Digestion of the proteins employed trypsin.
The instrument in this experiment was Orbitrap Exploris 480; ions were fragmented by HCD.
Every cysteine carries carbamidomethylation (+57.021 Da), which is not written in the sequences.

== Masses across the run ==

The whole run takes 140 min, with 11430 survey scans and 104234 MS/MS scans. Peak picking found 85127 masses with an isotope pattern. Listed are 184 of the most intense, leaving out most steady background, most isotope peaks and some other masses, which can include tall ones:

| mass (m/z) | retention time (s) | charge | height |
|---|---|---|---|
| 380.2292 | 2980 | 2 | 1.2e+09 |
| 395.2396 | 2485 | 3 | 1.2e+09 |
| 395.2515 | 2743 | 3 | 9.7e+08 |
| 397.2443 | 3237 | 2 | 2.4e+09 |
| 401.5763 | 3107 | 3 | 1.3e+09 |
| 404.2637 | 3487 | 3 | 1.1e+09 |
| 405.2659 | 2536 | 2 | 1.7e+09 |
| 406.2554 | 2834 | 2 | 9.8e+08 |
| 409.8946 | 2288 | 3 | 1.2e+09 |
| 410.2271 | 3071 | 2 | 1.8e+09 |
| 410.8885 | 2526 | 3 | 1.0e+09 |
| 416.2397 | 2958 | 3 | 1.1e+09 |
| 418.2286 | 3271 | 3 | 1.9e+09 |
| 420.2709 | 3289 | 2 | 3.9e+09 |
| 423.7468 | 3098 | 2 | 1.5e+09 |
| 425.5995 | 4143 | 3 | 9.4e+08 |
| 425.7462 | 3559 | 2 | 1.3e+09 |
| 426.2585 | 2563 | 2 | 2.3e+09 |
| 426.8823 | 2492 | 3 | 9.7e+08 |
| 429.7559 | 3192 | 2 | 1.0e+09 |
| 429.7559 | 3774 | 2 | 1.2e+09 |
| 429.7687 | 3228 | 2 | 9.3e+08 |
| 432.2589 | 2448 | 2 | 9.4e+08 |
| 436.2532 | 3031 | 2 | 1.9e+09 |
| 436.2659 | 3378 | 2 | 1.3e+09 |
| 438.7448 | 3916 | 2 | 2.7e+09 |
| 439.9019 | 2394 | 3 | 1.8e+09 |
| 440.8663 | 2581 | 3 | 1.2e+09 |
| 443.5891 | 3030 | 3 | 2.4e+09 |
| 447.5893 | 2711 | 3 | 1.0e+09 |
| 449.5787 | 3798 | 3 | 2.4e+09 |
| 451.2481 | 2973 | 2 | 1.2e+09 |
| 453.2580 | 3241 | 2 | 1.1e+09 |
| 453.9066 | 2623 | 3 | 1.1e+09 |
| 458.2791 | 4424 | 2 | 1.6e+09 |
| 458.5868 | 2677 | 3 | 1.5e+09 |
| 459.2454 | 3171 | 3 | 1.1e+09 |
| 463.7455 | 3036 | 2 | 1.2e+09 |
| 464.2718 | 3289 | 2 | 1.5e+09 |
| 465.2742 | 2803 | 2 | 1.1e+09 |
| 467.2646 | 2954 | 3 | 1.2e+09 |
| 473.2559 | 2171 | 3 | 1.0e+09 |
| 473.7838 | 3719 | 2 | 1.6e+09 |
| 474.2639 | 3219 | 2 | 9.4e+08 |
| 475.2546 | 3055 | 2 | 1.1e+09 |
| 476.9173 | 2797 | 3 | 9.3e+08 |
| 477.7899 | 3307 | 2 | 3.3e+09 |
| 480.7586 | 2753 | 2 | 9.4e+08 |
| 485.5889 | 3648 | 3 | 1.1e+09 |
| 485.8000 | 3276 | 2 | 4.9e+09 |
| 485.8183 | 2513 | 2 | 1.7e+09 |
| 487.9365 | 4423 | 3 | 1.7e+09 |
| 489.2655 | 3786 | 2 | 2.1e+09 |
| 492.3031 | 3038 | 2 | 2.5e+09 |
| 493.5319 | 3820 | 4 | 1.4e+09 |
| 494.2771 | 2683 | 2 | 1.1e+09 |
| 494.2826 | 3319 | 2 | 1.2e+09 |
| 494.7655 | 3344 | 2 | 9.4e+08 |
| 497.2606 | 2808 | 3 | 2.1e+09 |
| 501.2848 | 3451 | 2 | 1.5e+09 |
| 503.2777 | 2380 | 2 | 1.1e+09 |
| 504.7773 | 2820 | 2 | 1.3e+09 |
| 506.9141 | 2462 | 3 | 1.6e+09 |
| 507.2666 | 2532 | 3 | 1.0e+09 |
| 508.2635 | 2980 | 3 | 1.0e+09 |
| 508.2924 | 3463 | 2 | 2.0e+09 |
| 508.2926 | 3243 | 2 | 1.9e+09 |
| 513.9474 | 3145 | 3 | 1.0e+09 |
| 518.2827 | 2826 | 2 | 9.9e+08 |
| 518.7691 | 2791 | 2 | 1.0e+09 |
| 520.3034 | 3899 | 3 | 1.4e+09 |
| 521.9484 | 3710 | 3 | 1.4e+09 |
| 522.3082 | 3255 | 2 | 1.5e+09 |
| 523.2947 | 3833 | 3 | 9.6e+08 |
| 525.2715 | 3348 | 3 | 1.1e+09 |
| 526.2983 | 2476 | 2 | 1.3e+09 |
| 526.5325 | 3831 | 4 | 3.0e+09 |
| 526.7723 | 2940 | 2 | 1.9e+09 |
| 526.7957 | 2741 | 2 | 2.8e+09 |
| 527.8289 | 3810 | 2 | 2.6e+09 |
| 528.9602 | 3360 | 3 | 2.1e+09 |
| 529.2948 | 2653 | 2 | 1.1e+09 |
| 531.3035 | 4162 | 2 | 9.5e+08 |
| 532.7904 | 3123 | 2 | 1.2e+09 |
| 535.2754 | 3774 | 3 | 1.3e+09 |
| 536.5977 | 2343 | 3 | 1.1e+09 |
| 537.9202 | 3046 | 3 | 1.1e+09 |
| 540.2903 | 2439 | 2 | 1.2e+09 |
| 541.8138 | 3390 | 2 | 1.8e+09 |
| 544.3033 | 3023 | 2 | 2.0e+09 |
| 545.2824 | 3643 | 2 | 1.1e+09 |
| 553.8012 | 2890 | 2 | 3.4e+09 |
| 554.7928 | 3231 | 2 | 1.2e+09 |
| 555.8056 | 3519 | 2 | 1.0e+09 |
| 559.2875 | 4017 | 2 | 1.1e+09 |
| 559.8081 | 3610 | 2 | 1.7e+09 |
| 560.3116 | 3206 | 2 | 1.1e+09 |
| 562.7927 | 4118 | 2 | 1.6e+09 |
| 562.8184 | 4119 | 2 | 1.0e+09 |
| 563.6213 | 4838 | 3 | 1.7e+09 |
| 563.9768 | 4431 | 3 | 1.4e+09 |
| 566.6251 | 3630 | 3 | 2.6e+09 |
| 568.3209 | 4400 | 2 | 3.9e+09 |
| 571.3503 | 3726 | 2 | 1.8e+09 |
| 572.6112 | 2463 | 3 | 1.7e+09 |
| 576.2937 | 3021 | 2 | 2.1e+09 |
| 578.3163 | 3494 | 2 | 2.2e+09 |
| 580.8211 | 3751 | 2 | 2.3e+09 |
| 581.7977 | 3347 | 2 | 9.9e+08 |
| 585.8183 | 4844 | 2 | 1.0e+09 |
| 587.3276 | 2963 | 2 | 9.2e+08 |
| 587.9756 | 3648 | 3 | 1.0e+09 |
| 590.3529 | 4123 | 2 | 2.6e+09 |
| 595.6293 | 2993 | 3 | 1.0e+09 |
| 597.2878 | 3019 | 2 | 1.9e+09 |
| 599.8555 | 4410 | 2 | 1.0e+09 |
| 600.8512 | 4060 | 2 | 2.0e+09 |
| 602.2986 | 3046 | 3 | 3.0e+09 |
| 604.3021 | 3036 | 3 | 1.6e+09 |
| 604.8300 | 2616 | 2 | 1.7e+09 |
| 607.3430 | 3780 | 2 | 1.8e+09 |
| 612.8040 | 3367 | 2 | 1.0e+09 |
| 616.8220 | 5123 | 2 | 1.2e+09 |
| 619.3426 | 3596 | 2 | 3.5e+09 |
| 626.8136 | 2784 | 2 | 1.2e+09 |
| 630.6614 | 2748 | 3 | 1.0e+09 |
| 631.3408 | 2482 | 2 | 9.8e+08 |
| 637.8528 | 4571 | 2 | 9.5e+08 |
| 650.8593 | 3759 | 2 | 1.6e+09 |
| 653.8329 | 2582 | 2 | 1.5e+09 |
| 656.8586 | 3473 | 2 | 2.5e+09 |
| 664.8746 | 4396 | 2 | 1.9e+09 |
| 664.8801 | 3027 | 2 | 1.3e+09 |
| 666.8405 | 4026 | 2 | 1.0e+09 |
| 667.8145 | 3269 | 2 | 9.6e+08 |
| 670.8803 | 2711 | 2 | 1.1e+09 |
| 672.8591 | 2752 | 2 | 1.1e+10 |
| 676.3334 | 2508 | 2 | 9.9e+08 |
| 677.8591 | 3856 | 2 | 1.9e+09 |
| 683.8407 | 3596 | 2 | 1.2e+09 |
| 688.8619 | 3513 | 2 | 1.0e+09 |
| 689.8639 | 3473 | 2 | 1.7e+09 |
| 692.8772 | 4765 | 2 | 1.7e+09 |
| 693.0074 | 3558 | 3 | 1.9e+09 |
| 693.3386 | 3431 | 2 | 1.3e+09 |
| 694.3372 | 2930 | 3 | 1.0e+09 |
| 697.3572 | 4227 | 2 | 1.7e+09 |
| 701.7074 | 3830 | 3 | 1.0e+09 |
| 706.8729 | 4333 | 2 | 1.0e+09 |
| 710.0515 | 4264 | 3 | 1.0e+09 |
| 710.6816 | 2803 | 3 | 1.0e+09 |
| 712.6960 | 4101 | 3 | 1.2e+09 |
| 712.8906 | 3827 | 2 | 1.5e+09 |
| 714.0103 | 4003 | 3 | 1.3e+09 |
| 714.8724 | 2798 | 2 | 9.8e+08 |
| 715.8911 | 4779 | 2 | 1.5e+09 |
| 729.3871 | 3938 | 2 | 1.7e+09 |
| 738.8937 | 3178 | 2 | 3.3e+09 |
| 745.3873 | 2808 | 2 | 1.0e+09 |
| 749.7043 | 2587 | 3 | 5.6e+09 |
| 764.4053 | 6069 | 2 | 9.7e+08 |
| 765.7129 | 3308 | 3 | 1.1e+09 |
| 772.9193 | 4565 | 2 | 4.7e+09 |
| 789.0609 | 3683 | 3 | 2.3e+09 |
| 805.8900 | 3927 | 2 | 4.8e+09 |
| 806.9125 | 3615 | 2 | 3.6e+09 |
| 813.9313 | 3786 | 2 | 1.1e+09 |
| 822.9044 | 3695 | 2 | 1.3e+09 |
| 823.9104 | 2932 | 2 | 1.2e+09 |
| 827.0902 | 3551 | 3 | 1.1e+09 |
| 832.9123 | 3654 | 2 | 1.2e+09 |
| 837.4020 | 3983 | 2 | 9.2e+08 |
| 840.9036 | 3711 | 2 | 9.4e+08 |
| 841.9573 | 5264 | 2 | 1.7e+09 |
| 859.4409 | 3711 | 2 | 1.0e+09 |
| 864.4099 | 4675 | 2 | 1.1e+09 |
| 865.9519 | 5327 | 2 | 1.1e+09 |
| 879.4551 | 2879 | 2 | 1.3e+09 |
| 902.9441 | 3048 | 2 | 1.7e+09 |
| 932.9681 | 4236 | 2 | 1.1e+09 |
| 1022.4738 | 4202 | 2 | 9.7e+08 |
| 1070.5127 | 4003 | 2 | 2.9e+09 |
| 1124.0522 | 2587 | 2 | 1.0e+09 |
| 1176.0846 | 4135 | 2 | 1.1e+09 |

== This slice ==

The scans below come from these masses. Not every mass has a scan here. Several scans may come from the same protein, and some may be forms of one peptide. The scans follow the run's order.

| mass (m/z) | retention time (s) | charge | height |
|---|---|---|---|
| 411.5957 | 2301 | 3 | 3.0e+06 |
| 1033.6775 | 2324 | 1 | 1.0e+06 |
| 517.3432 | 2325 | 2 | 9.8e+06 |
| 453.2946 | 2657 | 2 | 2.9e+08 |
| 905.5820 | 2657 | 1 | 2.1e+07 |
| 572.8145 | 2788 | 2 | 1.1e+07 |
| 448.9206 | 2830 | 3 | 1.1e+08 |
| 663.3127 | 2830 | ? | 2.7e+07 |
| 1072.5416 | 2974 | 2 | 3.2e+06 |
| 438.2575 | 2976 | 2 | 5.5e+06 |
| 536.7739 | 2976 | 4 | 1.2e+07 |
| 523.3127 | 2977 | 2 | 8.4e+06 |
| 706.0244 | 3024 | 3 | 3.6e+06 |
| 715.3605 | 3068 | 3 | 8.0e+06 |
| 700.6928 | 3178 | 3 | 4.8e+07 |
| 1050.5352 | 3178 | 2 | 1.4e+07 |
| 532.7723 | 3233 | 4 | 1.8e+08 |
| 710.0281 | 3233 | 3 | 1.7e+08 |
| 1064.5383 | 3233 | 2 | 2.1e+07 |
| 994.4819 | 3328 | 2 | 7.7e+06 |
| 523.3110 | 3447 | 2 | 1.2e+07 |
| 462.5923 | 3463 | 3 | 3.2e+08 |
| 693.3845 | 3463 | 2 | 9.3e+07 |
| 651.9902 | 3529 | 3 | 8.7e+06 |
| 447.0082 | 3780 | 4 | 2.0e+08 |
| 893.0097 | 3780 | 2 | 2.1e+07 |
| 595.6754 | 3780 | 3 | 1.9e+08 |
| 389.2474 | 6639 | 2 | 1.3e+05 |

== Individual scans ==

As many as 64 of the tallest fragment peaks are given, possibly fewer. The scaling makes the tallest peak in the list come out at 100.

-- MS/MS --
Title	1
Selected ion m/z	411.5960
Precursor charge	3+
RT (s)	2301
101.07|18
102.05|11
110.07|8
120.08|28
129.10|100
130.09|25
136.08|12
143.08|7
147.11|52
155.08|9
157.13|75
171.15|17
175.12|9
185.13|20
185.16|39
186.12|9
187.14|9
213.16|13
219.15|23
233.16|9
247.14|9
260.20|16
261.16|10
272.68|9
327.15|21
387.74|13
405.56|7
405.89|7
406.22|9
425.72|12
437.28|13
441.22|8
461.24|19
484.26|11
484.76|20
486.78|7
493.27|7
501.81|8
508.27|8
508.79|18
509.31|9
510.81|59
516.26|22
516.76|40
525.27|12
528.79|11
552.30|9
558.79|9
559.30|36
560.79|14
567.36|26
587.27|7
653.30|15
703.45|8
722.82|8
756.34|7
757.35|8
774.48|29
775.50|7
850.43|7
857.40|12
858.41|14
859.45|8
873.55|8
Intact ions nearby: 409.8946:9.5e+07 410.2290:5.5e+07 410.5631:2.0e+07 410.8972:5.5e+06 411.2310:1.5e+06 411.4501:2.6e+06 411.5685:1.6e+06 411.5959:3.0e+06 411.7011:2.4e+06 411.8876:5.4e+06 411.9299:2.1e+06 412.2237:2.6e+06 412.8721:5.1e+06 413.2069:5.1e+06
Possible peptides:
1. VLFVATKKQAK	very strong
Source protein: Small ribosomal subunit protein uS2 (rpsB, Q8A0Z4, Bacteroides thetaiotaomicron)
Peaks accounted for:
  129.10 y1-H2O
  510.81 y9++
  147.11 y1
  185.16 a2
  774.48 y7
  120.08 imm F
  567.36 y10++
  130.09 y1-NH3
  101.07 imm Q
  437.28 y8++
  213.16 b2
  387.74 y7++
  501.81 y9-H2O++
  703.45 y6
  873.55 y8

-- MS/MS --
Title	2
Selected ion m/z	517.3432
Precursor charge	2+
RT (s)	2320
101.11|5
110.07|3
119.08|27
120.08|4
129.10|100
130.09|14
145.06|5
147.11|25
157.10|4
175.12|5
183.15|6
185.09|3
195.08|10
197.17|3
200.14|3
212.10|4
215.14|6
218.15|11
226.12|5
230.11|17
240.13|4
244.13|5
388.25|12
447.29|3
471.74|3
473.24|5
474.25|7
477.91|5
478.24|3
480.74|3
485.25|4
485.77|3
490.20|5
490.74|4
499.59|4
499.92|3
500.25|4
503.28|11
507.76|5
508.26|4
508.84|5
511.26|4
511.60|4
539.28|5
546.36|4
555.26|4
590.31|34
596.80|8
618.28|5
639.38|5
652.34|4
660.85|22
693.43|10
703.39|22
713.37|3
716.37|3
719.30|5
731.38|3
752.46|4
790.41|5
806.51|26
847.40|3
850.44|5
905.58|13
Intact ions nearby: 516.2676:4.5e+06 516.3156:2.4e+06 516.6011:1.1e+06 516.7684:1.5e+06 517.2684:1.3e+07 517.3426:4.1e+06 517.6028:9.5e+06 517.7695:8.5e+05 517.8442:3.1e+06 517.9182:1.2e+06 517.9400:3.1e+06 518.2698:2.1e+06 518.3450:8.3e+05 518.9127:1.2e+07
Possible peptides:
1. KVLFVATKK	very strong
Source protein: Small ribosomal subunit protein uS2 (rpsB, Q8A0Z4, Bacteroides thetaiotaomicron)
Peaks accounted for:
  129.10 y1-H2O
  806.51 y7
  147.11 y1
  130.09 y1-NH3
  905.58 y8
  693.43 y6
  101.11 a1
  120.08 imm F
  546.36 y5
  447.29 y4

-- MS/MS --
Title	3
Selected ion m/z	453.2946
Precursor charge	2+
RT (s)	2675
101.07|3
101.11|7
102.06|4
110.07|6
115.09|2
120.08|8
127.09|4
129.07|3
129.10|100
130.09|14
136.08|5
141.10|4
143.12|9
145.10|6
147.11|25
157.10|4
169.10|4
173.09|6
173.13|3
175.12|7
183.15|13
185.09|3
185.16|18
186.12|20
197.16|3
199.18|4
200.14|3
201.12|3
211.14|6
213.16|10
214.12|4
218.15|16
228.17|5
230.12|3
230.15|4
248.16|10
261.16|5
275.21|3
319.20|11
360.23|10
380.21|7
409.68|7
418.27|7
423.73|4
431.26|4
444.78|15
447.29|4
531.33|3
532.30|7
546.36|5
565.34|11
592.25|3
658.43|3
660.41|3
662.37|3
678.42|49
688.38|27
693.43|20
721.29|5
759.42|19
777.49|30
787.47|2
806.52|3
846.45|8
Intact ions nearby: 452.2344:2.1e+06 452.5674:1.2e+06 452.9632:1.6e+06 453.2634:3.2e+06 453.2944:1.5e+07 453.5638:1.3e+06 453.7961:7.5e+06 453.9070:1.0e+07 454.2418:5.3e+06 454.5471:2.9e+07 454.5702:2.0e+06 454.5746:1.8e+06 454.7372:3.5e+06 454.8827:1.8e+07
Relative to scan 2, this peptide measures about 128.10 Da lighter. The peaks in common include scan 2's y1. Shifted by that mass: that scan's y4 to 319.20 (y3 here), y5 to 418.27 (y4 here), y6 to 565.34 (y5 here), y7 to 678.42 (y6 here), y8 to 777.49 (y7 here).
Possible peptides:
1. KVLFVATK	very strong
Source protein: Small ribosomal subunit protein uS2 (rpsB, Q8A0Z4, Bacteroides thetaiotaomicron)
Peaks accounted for:
  129.10 y1-H2O
  678.42 y6
  777.49 y7
  147.11 y1
  444.78 p-NH3++
  130.09 y1-NH3
  565.34 y5
  319.20 y3
  248.16 y2
  360.23 int. VLF
  120.08 imm F
  418.27 y4
  101.11 a1
  211.14 b2-NH3
  228.17 b2
  230.15 y2-H2O
  431.26 int. LFVA
  658.43 b6
  660.41 y6-H2O
  201.12 y4-NH3++
Probably co-isolated: NVTAGASPMDIKR, 3+, precursor 453.91. Ions: y1 175.12, b2 214.12, y4 531.33, y5 662.37, y6 759.42, y7 846.45

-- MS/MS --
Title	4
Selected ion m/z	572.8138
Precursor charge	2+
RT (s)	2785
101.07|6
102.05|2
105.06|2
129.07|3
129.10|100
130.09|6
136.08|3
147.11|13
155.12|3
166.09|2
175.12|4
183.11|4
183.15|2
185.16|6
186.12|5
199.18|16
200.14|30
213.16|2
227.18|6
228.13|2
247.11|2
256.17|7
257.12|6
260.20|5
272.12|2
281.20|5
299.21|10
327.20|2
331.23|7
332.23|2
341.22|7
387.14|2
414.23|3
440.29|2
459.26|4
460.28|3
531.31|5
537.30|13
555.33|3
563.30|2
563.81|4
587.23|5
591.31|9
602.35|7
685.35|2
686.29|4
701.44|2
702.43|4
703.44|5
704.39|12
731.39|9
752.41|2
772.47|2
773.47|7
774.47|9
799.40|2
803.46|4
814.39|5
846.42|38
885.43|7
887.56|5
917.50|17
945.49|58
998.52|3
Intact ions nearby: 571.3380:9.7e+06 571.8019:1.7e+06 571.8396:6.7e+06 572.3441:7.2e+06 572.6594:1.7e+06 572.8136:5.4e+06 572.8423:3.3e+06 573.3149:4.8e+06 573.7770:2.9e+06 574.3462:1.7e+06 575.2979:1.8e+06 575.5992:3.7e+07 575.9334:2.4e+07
Possible peptides:
1. AKVDEAAEALK	very strong
Source protein: Small ribosomal subunit protein uS2 (rpsB, Q8A0Z4, Bacteroides thetaiotaomicron)
Peaks accounted for:
  129.10 y1-H2O
  945.49 y9
  846.42 y8
  200.14 b2
  537.30 y10++
  147.11 y1
  299.21 b3
  731.39 y7
  885.43 b9
  602.35 y6
  331.23 y3
  130.09 y1-NH3
  531.31 y5
  814.39 b8
  281.20 b3-H2O
  260.20 y2
  563.81 p-H2O++
  183.11 b2-NH3
  414.23 b4
  998.52 b10
  460.28 y4
  272.12 int. EAA
  102.05 imm E
  685.35 b7

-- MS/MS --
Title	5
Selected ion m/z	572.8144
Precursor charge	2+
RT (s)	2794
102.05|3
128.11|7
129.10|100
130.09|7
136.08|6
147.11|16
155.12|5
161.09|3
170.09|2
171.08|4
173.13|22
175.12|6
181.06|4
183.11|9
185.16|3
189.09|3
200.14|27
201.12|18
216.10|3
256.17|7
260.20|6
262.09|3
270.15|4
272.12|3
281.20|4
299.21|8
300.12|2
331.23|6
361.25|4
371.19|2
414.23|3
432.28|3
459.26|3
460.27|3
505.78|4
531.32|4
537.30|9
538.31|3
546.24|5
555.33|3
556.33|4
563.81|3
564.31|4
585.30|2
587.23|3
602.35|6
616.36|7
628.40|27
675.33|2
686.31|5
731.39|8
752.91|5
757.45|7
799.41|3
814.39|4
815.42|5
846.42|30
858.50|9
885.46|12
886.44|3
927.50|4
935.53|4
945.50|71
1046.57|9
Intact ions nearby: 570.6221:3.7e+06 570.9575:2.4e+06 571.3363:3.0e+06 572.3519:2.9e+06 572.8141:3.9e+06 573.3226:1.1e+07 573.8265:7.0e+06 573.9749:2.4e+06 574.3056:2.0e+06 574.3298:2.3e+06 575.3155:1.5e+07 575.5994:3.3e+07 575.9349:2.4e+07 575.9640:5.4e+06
The same precursor as scan 4 and at about the same time. Shared peaks include that scan's y2, y3, y4, y5, y6, y7, y8 and y10++.
Possible peptides:
1. AKVDEAAEALK	very strong
Source protein: Small ribosomal subunit protein uS2 (rpsB, Q8A0Z4, Bacteroides thetaiotaomicron)
Peaks accounted for:
  129.10 y1-H2O
  846.42 y8
  200.14 b2
  147.11 y1
  537.30 y10++
  183.11 b2-NH3
  299.21 b3
  731.39 y7
  130.09 y1-NH3
  260.20 y2
  602.35 y6
  331.23 y3
  281.20 b3-H2O
  531.32 y5
  564.31 p-H2O++ 13C
  814.39 b8
  272.12 int. EAA
  563.81 p-H2O++
  102.05 imm E
  460.27 y4
  414.23 b4

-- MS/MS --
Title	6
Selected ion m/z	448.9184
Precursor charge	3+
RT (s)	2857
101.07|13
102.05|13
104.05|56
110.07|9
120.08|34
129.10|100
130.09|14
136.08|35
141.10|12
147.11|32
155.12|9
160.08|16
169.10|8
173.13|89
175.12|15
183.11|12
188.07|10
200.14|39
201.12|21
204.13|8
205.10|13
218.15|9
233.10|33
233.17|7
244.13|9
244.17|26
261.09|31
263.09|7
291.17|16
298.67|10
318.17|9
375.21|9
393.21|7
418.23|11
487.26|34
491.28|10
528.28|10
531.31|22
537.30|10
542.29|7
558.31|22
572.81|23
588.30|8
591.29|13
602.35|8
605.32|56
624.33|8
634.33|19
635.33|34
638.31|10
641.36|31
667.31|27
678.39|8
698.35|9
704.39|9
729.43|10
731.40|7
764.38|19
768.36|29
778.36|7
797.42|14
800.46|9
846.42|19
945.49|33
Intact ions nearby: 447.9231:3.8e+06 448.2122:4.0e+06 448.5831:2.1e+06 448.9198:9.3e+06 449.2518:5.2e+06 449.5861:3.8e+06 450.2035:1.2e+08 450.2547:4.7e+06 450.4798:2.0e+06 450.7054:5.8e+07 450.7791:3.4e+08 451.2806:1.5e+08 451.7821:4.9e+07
Compared with scan 5, this peptide measures about 200.12 Da heavier. The peaks in common include scan 5's y1, y5, y6, y7, y8 and y10++.
Possible peptides:
1. TVAKVDEAAEALK	very strong
Source protein: Small ribosomal subunit protein uS2 (rpsB, Q8A0Z4, Bacteroides thetaiotaomicron)
Peaks accounted for:
  129.10 y1-H2O
  173.13 a2
  945.49 y9
  147.11 y1
  244.17 a3
  572.81 y11++
  531.31 y5
  201.12 b2
  846.42 y8
  130.09 y1-NH3
  102.05 imm E
  183.11 b2-H2O
  298.67 b6-H2O++
  537.30 y10++
  602.35 y6
  731.40 y7
Probably co-isolated: VKDANLVNSLSGK, 3+, precursor 448.92. Ions: y2 204.13, y3 291.17, y5 491.28, b5 528.28, y6 605.32, b6 641.36, y7 704.39

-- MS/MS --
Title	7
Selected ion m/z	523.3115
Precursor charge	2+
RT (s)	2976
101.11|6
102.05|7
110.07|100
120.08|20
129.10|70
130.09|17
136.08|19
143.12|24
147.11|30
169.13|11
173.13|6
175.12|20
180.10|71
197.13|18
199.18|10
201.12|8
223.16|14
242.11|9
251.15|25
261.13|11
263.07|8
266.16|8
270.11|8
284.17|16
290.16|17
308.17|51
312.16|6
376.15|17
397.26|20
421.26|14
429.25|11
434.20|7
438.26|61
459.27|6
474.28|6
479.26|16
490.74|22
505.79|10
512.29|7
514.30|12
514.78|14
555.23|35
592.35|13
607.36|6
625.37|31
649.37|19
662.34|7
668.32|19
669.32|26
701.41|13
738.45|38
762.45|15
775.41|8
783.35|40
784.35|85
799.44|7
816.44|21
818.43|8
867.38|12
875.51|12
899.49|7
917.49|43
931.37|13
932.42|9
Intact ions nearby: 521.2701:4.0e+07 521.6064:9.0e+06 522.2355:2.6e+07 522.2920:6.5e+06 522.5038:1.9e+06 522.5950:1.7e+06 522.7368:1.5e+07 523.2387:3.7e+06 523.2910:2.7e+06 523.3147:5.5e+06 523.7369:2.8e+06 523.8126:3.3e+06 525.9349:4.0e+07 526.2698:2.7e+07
Possible peptides:
1. GIHIIDLHK	very strong
Source protein: Small ribosomal subunit protein uS2 (rpsB, Q8A0Z4, Bacteroides thetaiotaomicron)
Peaks accounted for:
  110.07 imm H
  129.10 y1-H2O
  438.26 y7++
  308.17 b3
  738.45 y6
  625.37 y5
  147.11 y1
  143.12 a2
  397.26 y3
  649.37 b6
  130.09 y1-NH3
  290.16 b3-H2O
  479.26 int. HIID
  284.17 y2
  762.45 b7
  421.26 b4
  875.51 y7
  514.30 p-H2O++
  429.25 y7-H2O++
  266.16 y2-H2O
  607.36 y5-H2O
  101.11 imm K

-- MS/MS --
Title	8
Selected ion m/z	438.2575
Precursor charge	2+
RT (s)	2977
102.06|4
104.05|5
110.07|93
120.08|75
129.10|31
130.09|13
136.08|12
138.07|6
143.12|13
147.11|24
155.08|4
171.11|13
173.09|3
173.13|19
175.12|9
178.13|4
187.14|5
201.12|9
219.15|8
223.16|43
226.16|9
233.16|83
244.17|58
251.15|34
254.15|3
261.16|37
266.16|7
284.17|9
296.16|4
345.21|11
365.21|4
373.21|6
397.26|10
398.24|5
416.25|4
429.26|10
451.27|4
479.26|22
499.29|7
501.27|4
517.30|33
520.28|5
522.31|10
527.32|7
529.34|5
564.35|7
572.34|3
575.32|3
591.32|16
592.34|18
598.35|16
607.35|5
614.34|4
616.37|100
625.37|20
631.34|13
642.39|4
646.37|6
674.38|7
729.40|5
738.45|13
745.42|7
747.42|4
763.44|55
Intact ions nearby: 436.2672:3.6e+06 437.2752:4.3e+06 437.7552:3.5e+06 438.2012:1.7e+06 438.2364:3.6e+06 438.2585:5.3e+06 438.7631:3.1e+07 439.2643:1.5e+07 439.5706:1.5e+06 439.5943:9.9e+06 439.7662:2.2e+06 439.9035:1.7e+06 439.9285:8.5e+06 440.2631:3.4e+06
Compared with scan 7, the neutral mass is about 170.11 Da lighter. The two peak together, so the shorter may have broken off the longer in the ion source. Shared peaks include that scan's y1, y2, y3, y5 and y6. Moved by the same mass: that scan's b4 to 251.15 (b2 here), b6 to 479.26 (b4 here), b7 to 592.34 (b5 here).
Possible peptides:
1. HIIDLHK	strong
Source protein: Small ribosomal subunit protein uS2 (rpsB, Q8A0Z4, Bacteroides thetaiotaomicron)
Peaks accounted for:
  110.07 imm H
  223.16 a2
  251.15 b2
  129.10 y1-H2O
  147.11 y1
  479.26 b4
  625.37 y5
  592.34 b5
  738.45 y6
  130.09 y1-NH3
  429.26 p-H2O++
  397.26 y3
  284.17 y2
  564.35 a5
  266.16 y2-H2O
  607.35 y5-H2O
  729.40 b6
  451.27 a4
  365.21 b6++

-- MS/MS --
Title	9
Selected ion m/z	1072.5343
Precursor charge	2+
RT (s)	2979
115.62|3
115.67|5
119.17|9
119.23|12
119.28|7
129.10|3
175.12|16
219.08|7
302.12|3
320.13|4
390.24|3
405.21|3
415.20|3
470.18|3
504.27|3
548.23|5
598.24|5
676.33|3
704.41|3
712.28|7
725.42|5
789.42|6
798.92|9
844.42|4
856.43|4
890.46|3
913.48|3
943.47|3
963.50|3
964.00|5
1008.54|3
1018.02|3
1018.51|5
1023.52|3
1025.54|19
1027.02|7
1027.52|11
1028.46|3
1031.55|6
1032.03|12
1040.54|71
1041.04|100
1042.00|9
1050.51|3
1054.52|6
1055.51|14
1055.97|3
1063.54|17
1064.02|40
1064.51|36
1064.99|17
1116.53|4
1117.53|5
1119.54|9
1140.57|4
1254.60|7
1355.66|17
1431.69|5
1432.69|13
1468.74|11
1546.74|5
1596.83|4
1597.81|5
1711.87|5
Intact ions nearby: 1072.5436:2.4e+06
Possible peptides:
1. M[+15.9949]ATIDKLTNDGTYSNLSKR	very strong
Source protein: Small ribosomal subunit protein uS2 (rpsB, Q8A0Z4, Bacteroides thetaiotaomicron)
Peaks accounted for:
  1041.04 p-CH4SO++ 13C
  1040.54 p-CH4SO++
  1064.02 p-NH3++
  1025.54 y9
  1355.66 y12
  1063.54 p-H2O++
  175.12 y1
  1468.74 y13
  1119.54 b10
  798.92 y14++
  1254.60 y11
  219.08 b2
  789.42 b7
  1711.87 y15
  548.23 b5
  725.42 b7-CH4SO
  1596.83 y14
  1140.57 y10
  856.43 y15++
  320.13 b3
  390.24 y3
  415.20 b4-H2O
  704.41 y6
  890.46 b8
  963.50 y17++
  676.33 b6
  302.12 b3-H2O
Probably co-isolated: MNSHQNPFAGNTPQDVTER, 2+, precursor 1071.98. Ions: b4 470.18, y4 504.27, b5 598.24, b6 712.28, y7 844.42, y10 1116.53, y13 1431.69

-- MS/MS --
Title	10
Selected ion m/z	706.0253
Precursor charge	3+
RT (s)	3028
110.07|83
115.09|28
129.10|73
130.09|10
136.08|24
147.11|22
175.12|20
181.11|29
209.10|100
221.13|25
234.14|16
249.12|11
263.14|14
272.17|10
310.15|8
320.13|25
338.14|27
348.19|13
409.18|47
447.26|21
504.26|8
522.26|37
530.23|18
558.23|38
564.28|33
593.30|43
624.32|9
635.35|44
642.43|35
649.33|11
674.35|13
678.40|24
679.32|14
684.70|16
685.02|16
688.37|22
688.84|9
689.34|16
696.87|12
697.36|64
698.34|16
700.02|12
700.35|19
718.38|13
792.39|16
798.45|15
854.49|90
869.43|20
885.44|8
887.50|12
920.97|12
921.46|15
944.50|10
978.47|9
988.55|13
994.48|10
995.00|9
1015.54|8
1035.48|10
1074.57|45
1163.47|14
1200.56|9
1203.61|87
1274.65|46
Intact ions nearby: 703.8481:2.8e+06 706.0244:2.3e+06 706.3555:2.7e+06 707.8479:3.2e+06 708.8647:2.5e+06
Possible peptides:
1. KM[+15.9949]ATIDKLTNDGTYSNLSK	strong
Source protein: Small ribosomal subunit protein uS2 (rpsB, Q8A0Z4, Bacteroides thetaiotaomicron)
Peaks accounted for:
  129.10 y1-H2O
  136.08 imm Y
  147.11 y1
  869.43 y8
  700.35 p-NH3+++
  234.14 y2
  700.02 p-H2O+++
  920.97 y17++
  994.48 y18++
  130.09 y1-NH3
  624.32 b11++

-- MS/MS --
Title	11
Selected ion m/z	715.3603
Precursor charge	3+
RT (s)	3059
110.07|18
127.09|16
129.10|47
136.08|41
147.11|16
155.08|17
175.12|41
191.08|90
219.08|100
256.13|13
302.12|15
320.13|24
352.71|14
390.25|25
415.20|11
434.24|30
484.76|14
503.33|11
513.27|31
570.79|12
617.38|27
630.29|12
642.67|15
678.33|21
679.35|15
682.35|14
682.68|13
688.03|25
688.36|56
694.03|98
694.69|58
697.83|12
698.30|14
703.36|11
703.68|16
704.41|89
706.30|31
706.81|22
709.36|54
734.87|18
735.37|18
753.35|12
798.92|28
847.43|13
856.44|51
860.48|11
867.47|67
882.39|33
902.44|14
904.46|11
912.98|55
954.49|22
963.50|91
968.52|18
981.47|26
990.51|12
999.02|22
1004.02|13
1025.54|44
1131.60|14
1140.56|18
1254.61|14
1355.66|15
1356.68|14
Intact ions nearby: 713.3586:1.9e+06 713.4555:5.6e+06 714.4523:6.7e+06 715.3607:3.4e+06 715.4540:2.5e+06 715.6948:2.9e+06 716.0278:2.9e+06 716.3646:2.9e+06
The same neutral mass as scan 9, in a different charge state. The peaks in common include that scan's y6, y9, y10, y11, y12, y14++, y15++ and y17++.
Possible peptides:
1. M[+15.9949]ATIDKLTNDGTYSNLSKR	very strong
Source protein: Small ribosomal subunit protein uS2 (rpsB, Q8A0Z4, Bacteroides thetaiotaomicron)
Peaks accounted for:
  219.08 b2
  694.03 p-CH4SO+++
  963.50 y17++
  191.08 a2
  704.41 y6
  867.47 y7
  912.98 y16++
  709.36 p-H2O+++
  856.44 y15++
  1025.54 y9
  136.08 imm Y
  175.12 y1
  513.27 y9++
  434.24 y7++
  798.92 y14++
  617.38 y5
  390.25 y3
  320.13 b3
  999.02 y18++
  954.49 y17-H2O++
  678.33 y12++
  1140.56 y10
  968.52 y8
  735.37 y13++ 13C
  734.87 y13++
  155.08 b2-CH4SO
  302.12 b3-H2O
  1355.66 y12
  642.67 y17+++
  484.76 y8++
  352.71 y6++
  1254.61 y11
  847.43 y15-H2O++
  256.13 b3-CH4SO
  990.51 y18-NH3++
  570.79 y10++
  904.46 y16-NH3++
  415.20 b4-H2O
  503.33 y4

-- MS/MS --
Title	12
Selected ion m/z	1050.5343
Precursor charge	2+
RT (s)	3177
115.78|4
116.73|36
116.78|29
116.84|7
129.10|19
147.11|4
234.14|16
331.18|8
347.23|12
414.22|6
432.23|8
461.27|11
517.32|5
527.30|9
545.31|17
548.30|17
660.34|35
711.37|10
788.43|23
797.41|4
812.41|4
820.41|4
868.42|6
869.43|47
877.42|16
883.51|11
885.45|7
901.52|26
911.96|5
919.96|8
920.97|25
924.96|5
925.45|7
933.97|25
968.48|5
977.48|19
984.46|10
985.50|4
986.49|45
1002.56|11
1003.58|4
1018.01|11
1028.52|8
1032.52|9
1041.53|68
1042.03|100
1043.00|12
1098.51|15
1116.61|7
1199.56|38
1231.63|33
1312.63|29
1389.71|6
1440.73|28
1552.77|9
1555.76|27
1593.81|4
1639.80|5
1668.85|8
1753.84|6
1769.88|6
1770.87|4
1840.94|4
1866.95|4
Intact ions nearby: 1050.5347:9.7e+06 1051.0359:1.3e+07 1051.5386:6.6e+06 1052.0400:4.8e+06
Compared with scan 10, this peptide measures about 16.00 Da lighter. Recurring here: scan 10's y1, y2, y8 and y17++. Shifted by that mass, divided by the ion's charge: scan 10's y18++ to 986.49.
Possible peptides:
1. KMATIDKLTNDGTYSNLSK	very strong
Source protein: Small ribosomal subunit protein uS2 (rpsB, Q8A0Z4, Bacteroides thetaiotaomicron)
Peaks accounted for:
  1042.03 p-NH3++
  1041.53 p-H2O++
  869.43 y8
  986.49 y18++
  1199.56 y11
  660.34 b6
  1231.63 b11
  1312.63 y12
  1440.73 y13
  1555.76 y14
  901.52 b8
  933.97 b17++
  920.97 y17++
  788.43 b7
  129.10 y1-H2O
  977.48 b18++
  545.31 b5
  548.30 y5
  877.42 b16++
  234.14 y2
  1098.51 y10
  347.23 y3
  883.51 b8-H2O
  1002.56 b9
  461.27 y4
  711.37 y6
  984.46 y9
  527.30 b5-H2O
  1552.77 b14
  432.23 b4
  1668.85 y15
  331.18 b3
  925.45 b17-NH3++
  1116.61 b10
  885.45 y16++
  1389.71 b13
  1769.88 y16
  1753.84 b16
  414.22 b4-H2O
  868.42 b16-H2O++
  968.48 b18-H2O++
  924.96 b17-H2O++
  911.96 y17-H2O++
  1639.80 b15
  517.32 a5
  147.11 y1
  812.41 y7
  820.41 b15++
  1840.94 y17

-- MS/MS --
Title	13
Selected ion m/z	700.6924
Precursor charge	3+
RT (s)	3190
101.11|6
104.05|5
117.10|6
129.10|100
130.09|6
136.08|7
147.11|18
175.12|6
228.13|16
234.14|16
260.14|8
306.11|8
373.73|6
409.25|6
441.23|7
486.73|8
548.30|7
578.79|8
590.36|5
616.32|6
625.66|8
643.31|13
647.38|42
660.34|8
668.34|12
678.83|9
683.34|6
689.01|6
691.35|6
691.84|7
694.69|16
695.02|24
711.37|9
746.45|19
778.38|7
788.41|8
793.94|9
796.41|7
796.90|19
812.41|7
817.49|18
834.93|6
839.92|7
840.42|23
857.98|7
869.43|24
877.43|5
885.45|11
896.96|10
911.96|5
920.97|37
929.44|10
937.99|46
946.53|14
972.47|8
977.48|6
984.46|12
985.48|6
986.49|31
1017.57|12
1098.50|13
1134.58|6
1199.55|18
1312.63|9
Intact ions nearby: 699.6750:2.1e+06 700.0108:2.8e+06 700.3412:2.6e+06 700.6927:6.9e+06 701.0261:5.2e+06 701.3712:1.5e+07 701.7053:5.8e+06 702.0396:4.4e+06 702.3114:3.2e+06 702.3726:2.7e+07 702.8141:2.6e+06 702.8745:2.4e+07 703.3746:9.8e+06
The same neutral mass as scan 12, at another charge and at about the same time. Recurring here: scan 12's y8, y9, y10, y11, y12, y16++, y17++ and y18++.
Possible peptides:
1. KMATIDKLTNDGTYSNLSK	very strong
Source protein: Small ribosomal subunit protein uS2 (rpsB, Q8A0Z4, Bacteroides thetaiotaomicron)
Peaks accounted for:
  129.10 y1-H2O
  920.97 y17++
  986.49 y18++
  695.02 p-NH3+++
  869.43 y8
  147.11 y1
  1199.55 y11
  228.13 int. NL
  234.14 y2
  694.69 p-H2O+++
  643.31 b6-NH3
  1098.50 y10
  984.46 y9
  885.45 y16++
  711.37 y6
  1312.63 y12
  260.14 b2
  660.34 b6
  136.08 imm Y
  778.38 y14++
  812.41 y7
  548.30 y5
  977.48 b18++
  834.93 y15++
  616.32 b11++
  130.09 y1-NH3
  101.11 a1
  911.96 y17-H2O++
  104.05 imm M
  877.43 b16++

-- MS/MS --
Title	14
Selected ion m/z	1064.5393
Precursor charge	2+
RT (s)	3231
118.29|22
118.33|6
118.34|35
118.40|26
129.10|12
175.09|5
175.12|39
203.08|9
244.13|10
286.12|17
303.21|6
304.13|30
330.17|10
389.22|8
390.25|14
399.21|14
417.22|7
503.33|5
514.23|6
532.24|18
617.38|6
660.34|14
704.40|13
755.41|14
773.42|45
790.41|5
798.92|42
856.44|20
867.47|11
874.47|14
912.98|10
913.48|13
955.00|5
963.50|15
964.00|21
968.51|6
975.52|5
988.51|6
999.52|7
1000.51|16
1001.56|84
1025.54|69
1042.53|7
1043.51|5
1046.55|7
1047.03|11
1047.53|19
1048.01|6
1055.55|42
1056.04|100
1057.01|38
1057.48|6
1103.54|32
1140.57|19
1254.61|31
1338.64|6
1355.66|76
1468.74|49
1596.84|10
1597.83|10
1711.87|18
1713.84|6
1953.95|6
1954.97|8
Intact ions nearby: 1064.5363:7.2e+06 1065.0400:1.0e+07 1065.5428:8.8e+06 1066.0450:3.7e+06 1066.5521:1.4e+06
Compared with scan 9, the neutral mass is about 15.99 Da lighter. Shared peaks include scan 9's y11, y12, y13, y14, y14++, y15, y15++ and y17++. Shifted by that mass: scan 9's b2 to 203.08, b3 to 304.13, b5 to 532.24, b6 to 660.34, b7 to 773.42.
Possible peptides:
1. MATIDKLTNDGTYSNLSKR	very strong
Source protein: Small ribosomal subunit protein uS2 (rpsB, Q8A0Z4, Bacteroides thetaiotaomicron)
Peaks accounted for:
  1355.66 y12
  1025.54 y9
  1468.74 y13
  773.42 b7
  798.92 y14++
  175.12 y1
  1103.54 b10
  1254.61 y11
  304.13 b3
  964.00 y17++ 13C
  856.44 y15++
  1140.57 y10
  532.24 b5
  1711.87 y15
  286.12 b3-H2O
  963.50 y17++
  755.41 b7-H2O
  874.47 b8
  399.21 b4-H2O
  390.25 y3
  660.34 b6
  913.48 y16++ 13C
  704.40 y6
  867.47 y7
  1597.83 y14 13C
  330.17 int. TID
  912.98 y16++
  1596.84 y14
  244.13 int. DK
  203.08 b2
  389.22 a4
  417.22 b4
  988.51 b9
  617.38 y5
  968.51 y8
  1338.64 y12-NH3
  1953.95 b18
  514.23 b5-H2O
  303.21 y2
  503.33 y4
  790.41 y14-NH3++
  175.09 a2

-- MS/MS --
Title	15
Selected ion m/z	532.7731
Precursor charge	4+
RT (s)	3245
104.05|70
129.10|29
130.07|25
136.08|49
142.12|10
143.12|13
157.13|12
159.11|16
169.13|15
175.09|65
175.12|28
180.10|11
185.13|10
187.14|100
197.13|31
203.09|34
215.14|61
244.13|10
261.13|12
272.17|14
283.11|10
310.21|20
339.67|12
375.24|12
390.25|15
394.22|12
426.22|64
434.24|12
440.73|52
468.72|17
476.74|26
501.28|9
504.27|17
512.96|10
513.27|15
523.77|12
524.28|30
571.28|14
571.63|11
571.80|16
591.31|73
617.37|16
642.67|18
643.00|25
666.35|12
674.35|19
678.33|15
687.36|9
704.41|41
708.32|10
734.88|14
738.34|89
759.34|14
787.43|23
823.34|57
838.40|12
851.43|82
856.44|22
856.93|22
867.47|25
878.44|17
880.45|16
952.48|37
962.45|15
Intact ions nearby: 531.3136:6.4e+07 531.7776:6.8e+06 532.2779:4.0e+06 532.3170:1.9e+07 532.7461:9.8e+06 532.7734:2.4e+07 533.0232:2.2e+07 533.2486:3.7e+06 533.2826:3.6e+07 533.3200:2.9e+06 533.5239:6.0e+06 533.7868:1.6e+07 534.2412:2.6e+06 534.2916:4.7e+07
The same neutral mass as scan 14, in a different charge state and at about the same time. The peaks in common include scan 14's b2, y1, y3, y5, y6, y7 and y15++.
Possible peptides:
1. MATIDKLTNDGTYSNLSKR	very strong
Source protein: Small ribosomal subunit protein uS2 (rpsB, Q8A0Z4, Bacteroides thetaiotaomicron)
Peaks accounted for:
  104.05 imm M
  175.09 a2
  136.08 imm Y
  704.41 y6
  203.09 b2
  175.12 y1
  867.47 y7
  643.00 y17+++ 13C
  856.44 y15++
  642.67 y17+++
  504.27 y9-H2O++
  617.37 y5
  390.25 y3
  678.33 y12++
  513.27 y9++
  734.88 y13++
  666.35 y18+++
  434.24 y7++
Probably co-isolated: LTLM[+15.9949]SESLR, 2+, precursor 533.29. Ions: b2 215.14, y3 375.24, y5 591.31, y6 738.34, y7 851.43, y8 952.48

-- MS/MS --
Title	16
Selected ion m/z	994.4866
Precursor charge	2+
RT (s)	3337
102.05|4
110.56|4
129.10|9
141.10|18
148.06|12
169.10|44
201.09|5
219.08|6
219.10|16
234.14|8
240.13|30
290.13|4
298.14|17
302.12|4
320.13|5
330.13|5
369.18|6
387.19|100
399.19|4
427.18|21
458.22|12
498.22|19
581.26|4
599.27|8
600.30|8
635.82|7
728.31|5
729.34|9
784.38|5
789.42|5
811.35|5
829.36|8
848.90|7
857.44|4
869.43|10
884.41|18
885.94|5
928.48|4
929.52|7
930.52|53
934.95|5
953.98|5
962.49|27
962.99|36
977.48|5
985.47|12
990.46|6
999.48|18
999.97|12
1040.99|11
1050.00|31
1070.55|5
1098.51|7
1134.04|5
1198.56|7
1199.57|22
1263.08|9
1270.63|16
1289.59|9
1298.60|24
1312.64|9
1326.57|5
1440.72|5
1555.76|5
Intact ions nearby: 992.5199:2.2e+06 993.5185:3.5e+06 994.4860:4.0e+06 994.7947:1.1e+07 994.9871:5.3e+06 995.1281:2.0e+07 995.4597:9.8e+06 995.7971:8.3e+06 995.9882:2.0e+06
Compared with scan 9, the neutral mass is about 156.10 Da lighter. Shared peaks include scan 9's b2, b3 and b7. Shifted by that mass: that scan's y3 to 234.14 (y2 here), y9 to 869.43 (y8 here), y11 to 1098.51 (y10 here), y12 to 1199.57 (y11 here), y13 to 1312.64 (y12 here).
Possible peptides:
1. M[+15.9949]ATIDKLTNDGTYSNLSK	strong
Source protein: Small ribosomal subunit protein uS2 (rpsB, Q8A0Z4, Bacteroides thetaiotaomicron)
Peaks accounted for:
  962.99 p-CH4SO++ 13C
  962.49 p-CH4SO++
  1199.57 y11
  985.47 p-H2O++
  869.43 y8
  129.10 y1-H2O
  1312.64 y12
  234.14 y2
  1098.51 y10
  219.08 b2
  1440.72 y13
  1555.76 y14
  320.13 b3
  789.42 b7
  302.12 b3-H2O
Probably co-isolated: KAAEEAEKAAAEAPAEEATETPAEEAPAAE, 3+, precursor 994.79. Ions: y1 148.06, y2 219.10, y3 290.13, y4 387.19, y5 458.22, b6 600.30, b7 729.34, b8 857.44, b9 928.48, b11 1070.55, b13 1270.63

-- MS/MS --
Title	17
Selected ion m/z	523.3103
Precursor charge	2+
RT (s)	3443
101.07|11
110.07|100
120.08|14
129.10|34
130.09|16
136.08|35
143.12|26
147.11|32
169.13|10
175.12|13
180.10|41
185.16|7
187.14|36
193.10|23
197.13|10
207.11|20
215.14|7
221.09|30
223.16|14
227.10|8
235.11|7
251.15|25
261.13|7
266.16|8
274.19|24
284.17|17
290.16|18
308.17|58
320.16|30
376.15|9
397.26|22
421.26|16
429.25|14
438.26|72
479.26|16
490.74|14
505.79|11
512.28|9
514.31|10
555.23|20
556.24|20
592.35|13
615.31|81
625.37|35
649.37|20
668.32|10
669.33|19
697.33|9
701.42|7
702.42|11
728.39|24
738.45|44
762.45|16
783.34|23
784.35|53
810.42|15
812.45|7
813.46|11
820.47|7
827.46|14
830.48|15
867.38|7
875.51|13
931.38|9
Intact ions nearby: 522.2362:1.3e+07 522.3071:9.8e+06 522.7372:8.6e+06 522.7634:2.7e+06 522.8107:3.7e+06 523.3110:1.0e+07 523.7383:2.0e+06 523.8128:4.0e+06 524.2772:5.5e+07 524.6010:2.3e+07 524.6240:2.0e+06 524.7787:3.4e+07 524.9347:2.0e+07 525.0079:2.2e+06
The same precursor as scan 7, but 8 min later. Shared peaks include that scan's b7, y1, y2, y3, y5, y6, y7 and y7++.
Possible peptides:
1. GIHIIDLHK	very strong
Source protein: Small ribosomal subunit protein uS2 (rpsB, Q8A0Z4, Bacteroides thetaiotaomicron)
Peaks accounted for:
  110.07 imm H
  438.26 y7++
  308.17 b3
  738.45 y6
  625.37 y5
  129.10 y1-H2O
  147.11 y1
  143.12 a2
  397.26 y3
  649.37 b6
  290.16 b3-H2O
  284.17 y2
  479.26 int. HIID
  762.45 b7
  421.26 b4
  130.09 y1-NH3
  429.25 y7-H2O++
  875.51 y7
  514.31 p-H2O++
  512.28 y4
  266.16 y2-H2O

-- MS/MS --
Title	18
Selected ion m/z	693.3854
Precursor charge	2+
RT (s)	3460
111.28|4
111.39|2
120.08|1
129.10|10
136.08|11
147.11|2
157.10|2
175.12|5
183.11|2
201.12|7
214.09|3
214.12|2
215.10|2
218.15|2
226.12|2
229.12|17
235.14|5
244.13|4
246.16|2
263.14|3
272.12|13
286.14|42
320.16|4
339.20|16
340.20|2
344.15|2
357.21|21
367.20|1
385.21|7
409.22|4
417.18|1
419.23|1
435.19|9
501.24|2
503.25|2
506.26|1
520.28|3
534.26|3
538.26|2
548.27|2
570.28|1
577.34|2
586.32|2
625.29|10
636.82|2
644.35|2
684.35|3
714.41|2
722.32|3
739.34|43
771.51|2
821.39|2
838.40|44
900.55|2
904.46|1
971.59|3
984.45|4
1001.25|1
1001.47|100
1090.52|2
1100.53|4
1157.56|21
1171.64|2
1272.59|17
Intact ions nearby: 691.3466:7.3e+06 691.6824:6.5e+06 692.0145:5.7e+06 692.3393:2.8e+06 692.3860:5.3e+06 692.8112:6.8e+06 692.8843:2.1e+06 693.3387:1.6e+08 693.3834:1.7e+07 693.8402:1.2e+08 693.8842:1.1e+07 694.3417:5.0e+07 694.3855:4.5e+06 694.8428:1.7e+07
Possible peptides:
1. VDEAAEALKQIAK	strong
Source protein: Small ribosomal subunit protein uS2 (rpsB, Q8A0Z4, Bacteroides thetaiotaomicron)
Peaks accounted for:
  129.10 y1-H2O
  201.12 y2-NH3
  971.59 y9
  577.34 y11-H2O++
  900.55 y8
  215.10 b2
  344.15 b3
  771.51 y7
  218.15 y2
  147.11 y1
Probably co-isolated: IDGVYVNSEYAR, 2+, precursor 693.34. Ions: y1 175.12, b2 229.12, y2 246.16, b3 286.14, b4 385.21, y3 409.22, y4 538.26, b5 548.27, y5 625.29, y6 739.34, y7 838.40, y8 1001.47, y9 1100.53, y10 1157.56, y11 1272.59

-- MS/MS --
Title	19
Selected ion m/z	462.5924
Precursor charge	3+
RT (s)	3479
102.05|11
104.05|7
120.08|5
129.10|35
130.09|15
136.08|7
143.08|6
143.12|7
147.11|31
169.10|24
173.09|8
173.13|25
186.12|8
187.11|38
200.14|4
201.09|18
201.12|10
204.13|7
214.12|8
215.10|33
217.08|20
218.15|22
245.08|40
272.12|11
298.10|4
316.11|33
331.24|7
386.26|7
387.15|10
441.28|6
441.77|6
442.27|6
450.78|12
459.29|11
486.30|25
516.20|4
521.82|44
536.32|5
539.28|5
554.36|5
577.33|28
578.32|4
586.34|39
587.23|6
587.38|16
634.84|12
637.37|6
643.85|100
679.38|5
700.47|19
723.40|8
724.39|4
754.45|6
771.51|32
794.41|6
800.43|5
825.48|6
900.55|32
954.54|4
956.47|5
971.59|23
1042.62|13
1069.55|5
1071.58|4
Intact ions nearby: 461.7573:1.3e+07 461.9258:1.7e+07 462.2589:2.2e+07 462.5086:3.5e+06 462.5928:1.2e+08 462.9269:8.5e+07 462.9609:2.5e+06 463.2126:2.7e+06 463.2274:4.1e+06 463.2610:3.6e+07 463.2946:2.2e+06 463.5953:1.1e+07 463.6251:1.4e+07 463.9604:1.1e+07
Same neutral mass as scan 18, in a different charge state and at about the same time. Recurring here: that scan's b2, y1, y2, y7, y8 and y9.
Possible peptides:
1. VDEAAEALKQIAK	very strong
Source protein: Small ribosomal subunit protein uS2 (rpsB, Q8A0Z4, Bacteroides thetaiotaomicron)
Peaks accounted for:
  643.85 y12++
  521.82 y10++
  245.08 int. DE
  586.34 y11++
  187.11 a2
  129.10 y1-H2O
  215.10 b2
  316.11 int. DEA
  900.55 y8
  771.51 y7
  147.11 y1
  577.33 y11-H2O++
  486.30 y9++
  971.59 y9
  218.15 y2
  217.08 int. DE-CO
  700.47 y6
  201.09 int. EA
  587.38 y5
  130.09 y1-NH3
  1042.62 y10
  450.78 y8++
  634.84 y12-H2O++
  459.29 y4
  102.05 imm E
  272.12 int. EAA
  201.12 y2-NH3
  387.15 int. DEAA
  173.09 int. EA-CO
  331.24 y3
  386.26 y7++
  441.28 y4-H2O
  143.08 int. AA
  442.27 y8-H2O++ 13C
  441.77 y8-H2O++
  298.10 int. DEA-H2O
  200.14 y2-H2O

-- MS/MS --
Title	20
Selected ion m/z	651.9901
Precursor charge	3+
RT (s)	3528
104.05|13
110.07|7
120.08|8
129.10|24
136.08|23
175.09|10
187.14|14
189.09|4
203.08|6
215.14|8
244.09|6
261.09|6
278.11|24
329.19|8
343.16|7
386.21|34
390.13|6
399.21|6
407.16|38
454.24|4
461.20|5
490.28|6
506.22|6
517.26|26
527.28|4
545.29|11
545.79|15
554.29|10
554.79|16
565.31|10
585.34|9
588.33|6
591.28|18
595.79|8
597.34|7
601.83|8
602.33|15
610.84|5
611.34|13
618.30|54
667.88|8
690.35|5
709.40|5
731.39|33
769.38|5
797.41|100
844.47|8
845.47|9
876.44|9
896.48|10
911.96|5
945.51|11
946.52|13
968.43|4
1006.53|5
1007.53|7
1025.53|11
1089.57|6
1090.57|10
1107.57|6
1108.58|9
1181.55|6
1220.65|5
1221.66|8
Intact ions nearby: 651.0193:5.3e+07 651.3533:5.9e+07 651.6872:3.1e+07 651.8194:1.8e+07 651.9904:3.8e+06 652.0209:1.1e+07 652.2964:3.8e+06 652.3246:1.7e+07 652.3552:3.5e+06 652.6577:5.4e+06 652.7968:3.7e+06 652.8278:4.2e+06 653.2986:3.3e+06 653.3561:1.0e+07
Possible peptides:
1. MATIDKLTND[-18.0106]GTYSNLSK	very weak
2. MATIDKLTNDGT[-18.0106]YSNLSK	very weak
3. MATIDKLT[-18.0106]NDGTYSNLSK	very weak
4. MATIDKLTNDGTYSNLS[-18.0106]K	very weak
These differ only in where the modification sits.
Source protein: Small ribosomal subunit protein uS2 (rpsB, Q8A0Z4, Bacteroides thetaiotaomicron), if the peptide is right
Fragments explained for the first candidate:
  129.10 y1-H2O
  136.08 imm Y
  591.28 y11++
  104.05 imm M
  175.09 a2
  876.44 y16++
  1181.55 y11
  399.21 b4-H2O
  203.08 b2
  911.96 y17++
  769.38 y14++

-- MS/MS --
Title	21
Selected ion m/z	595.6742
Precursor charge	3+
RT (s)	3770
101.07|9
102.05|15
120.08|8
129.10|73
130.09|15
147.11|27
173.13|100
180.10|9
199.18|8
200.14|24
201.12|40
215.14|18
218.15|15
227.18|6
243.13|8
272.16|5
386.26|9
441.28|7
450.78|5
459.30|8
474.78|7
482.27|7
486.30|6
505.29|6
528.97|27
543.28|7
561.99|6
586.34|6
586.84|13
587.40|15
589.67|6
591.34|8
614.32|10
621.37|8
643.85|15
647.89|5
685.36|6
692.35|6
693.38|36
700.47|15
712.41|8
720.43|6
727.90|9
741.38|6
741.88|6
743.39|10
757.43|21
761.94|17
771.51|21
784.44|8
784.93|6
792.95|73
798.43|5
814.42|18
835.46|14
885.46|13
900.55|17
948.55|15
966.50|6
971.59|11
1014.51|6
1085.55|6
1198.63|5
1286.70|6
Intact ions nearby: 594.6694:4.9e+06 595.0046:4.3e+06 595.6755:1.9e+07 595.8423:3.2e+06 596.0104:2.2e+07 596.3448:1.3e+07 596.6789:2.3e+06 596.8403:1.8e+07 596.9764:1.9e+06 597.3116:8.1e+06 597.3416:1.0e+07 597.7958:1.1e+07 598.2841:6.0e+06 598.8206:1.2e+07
Compared with scan 18, this peptide measures about 399.24 Da heavier. Recurring here: that scan's y1, y2, y7, y8 and y9. Moved by the same mass: scan 18's b3 to 743.39 (b7 here).
Possible peptides:
1. TVAKVDEAAEALKQIAK	very strong
Source protein: Small ribosomal subunit protein uS2 (rpsB, Q8A0Z4, Bacteroides thetaiotaomicron)
Peaks accounted for:
  173.13 a2
  792.95 y15++
  129.10 y1-H2O
  201.12 b2
  693.38 y13++
  147.11 y1
  528.97 y15+++
  200.14 y2-H2O
  757.43 y14++
  771.51 y7
  900.55 y8
  218.15 y2
  700.47 y6
  130.09 y1-NH3
  643.85 y12++
  102.05 imm E
  885.46 b9
  971.59 y9
  743.39 b7
  386.26 y7++
  101.07 imm Q
  727.90 b14++
  459.30 y4
  784.44 b15++
  441.28 y4-H2O
  543.28 b11++
  486.30 y9++
  586.34 y11++
  1085.55 b11
  589.67 p-H2O+++
  505.29 y14+++
  561.99 y16+++
  1286.70 y12
  1014.51 b10
  272.16 b3
  1198.63 b12
  450.78 y8++

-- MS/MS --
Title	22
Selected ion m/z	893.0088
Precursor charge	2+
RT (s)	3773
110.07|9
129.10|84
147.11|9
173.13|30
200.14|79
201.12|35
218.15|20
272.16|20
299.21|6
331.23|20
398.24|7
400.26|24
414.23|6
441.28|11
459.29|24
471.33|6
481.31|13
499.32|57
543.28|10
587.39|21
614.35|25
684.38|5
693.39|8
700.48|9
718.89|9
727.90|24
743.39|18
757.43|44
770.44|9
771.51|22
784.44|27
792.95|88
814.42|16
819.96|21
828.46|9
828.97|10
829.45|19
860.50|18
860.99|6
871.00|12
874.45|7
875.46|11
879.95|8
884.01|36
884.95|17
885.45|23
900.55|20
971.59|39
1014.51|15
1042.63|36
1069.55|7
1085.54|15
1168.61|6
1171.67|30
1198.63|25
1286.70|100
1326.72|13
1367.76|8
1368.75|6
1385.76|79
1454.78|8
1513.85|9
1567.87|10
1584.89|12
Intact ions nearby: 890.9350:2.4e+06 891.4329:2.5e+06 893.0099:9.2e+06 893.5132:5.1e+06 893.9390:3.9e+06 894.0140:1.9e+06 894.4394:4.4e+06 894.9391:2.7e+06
The same neutral mass as scan 21, in a different charge state and at about the same time. Recurring here: scan 21's y6, y7, y8, y9, y12, y13++, y14++ and y15++.
Possible peptides:
1. TVAKVDEAAEALKQIAK	very strong
Source protein: Small ribosomal subunit protein uS2 (rpsB, Q8A0Z4, Bacteroides thetaiotaomicron)
Peaks accounted for:
  1286.70 y12
  792.95 y15++
  129.10 y1-H2O
  200.14 y2-H2O
  1385.76 y13
  499.32 b5
  757.43 y14++
  971.59 y9
  1042.63 y10
  884.01 p-H2O++
  201.12 b2
  1171.67 y11
  173.13 a2
  784.44 b15++
  1198.63 b12
  614.35 b6
  727.90 b14++
  459.29 y4
  400.26 b4
  771.51 y7
  587.39 y5
  819.96 b16++
  331.23 y3
  218.15 y2
  900.55 y8
  272.16 b3
  743.39 b7
  814.42 b8
  1085.54 b11
  1014.51 b10
  1326.72 b13
  481.31 b5-H2O
  1584.89 y15
  441.28 y4-H2O
  543.28 b11++
  1567.87 b15
  147.11 y1
  700.48 y6
  1513.85 y14
  718.89 b14-H2O++
  1454.78 b14
  1367.76 y13-H2O
  693.39 y13++
  471.33 a5
  414.23 int. AKVD
  299.21 int. VAK
  684.38 y13-H2O++

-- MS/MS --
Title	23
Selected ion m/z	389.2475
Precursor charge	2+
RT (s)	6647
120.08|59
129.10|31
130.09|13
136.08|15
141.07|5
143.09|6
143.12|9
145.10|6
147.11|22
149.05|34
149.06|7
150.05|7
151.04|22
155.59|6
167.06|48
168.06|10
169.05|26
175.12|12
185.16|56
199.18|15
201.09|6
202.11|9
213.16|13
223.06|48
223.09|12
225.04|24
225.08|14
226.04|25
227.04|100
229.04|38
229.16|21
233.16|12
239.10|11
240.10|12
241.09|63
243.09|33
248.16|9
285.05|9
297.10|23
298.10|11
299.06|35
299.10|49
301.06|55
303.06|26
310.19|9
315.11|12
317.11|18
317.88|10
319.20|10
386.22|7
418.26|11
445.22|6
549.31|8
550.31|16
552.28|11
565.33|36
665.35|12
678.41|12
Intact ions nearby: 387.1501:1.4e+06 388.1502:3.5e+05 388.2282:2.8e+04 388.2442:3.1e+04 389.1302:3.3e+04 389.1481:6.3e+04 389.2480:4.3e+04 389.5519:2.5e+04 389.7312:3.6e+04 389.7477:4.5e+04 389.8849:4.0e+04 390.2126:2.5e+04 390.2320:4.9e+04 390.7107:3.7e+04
Compared with scan 3, this peptide measures about 128.09 Da lighter. Recurring here: that scan's y1, y2, y3, y4, y5 and y6.
Possible peptides:
1. VLFVATK	very strong
Source protein: Small ribosomal subunit protein uS2 (rpsB, Q8A0Z4, Bacteroides thetaiotaomicron)
Peaks accounted for:
  120.08 imm F
  185.16 a2
  565.33 y5
  129.10 y1-H2O
  147.11 y1
  213.16 b2
  130.09 y1-NH3
  678.41 y6
  418.26 y4
  319.20 y3
  248.16 y2

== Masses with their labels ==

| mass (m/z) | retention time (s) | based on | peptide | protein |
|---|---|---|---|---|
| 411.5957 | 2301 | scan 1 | VLFVATKKQAK | rpsB |
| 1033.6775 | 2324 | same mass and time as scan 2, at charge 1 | KVLFVATKK | rpsB |
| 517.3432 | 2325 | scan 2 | KVLFVATKK | rpsB |
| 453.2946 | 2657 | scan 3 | KVLFVATK | rpsB |
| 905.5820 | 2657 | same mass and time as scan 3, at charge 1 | KVLFVATK | rpsB |
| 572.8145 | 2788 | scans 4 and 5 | AKVDEAAEALK | rpsB |
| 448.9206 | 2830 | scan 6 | TVAKVDEAAEALK | rpsB |
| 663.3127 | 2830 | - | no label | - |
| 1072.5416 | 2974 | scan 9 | M[+15.9949]ATIDKLTNDGTYSNLSKR | rpsB |
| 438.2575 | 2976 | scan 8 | HIIDLHK | rpsB |
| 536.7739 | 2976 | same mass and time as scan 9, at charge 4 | M[+15.9949]ATIDKLTNDGTYSNLSKR | rpsB |
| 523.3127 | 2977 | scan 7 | GIHIIDLHK | rpsB |
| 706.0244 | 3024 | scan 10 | KM[+15.9949]ATIDKLTNDGTYSNLSK | rpsB |
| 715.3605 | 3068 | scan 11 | M[+15.9949]ATIDKLTNDGTYSNLSKR | rpsB |
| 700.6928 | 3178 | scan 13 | KMATIDKLTNDGTYSNLSK | rpsB |
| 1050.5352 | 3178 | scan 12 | KMATIDKLTNDGTYSNLSK | rpsB |
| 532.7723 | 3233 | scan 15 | MATIDKLTNDGTYSNLSKR | rpsB |
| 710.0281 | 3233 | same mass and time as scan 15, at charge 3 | MATIDKLTNDGTYSNLSKR | rpsB |
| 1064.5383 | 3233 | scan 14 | MATIDKLTNDGTYSNLSKR | rpsB |
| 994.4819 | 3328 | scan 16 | M[+15.9949]ATIDKLTNDGTYSNLSK | rpsB |
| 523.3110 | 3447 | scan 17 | GIHIIDLHK | rpsB |
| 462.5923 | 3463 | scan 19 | VDEAAEALKQIAK | rpsB |
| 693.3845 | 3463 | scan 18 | VDEAAEALKQIAK | rpsB |
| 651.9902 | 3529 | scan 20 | MATIDKLTND[-18.0106]GTYSNLSK (only a guess) | rpsB, if the peptide is right |
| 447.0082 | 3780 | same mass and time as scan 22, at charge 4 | TVAKVDEAAEALKQIAK | rpsB |
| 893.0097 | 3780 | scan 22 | TVAKVDEAAEALKQIAK | rpsB |
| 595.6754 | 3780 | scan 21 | TVAKVDEAAEALKQIAK | rpsB |
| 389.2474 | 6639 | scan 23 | VLFVATK | rpsB |

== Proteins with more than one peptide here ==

- Scans 1, 2, 3, 4, 5, 6, 7, 8, 9, 10, 11, 12, 13, 14, 15, 16, 17, 18, 19, 21, 22 and 23: 13 peptides of Small ribosomal subunit protein uS2 (rpsB, Q8A0Z4, Bacteroides thetaiotaomicron). These scans cover residues 37-62, 66-77 and 113-132 of its 278 residues. Scan 20 may belong here too.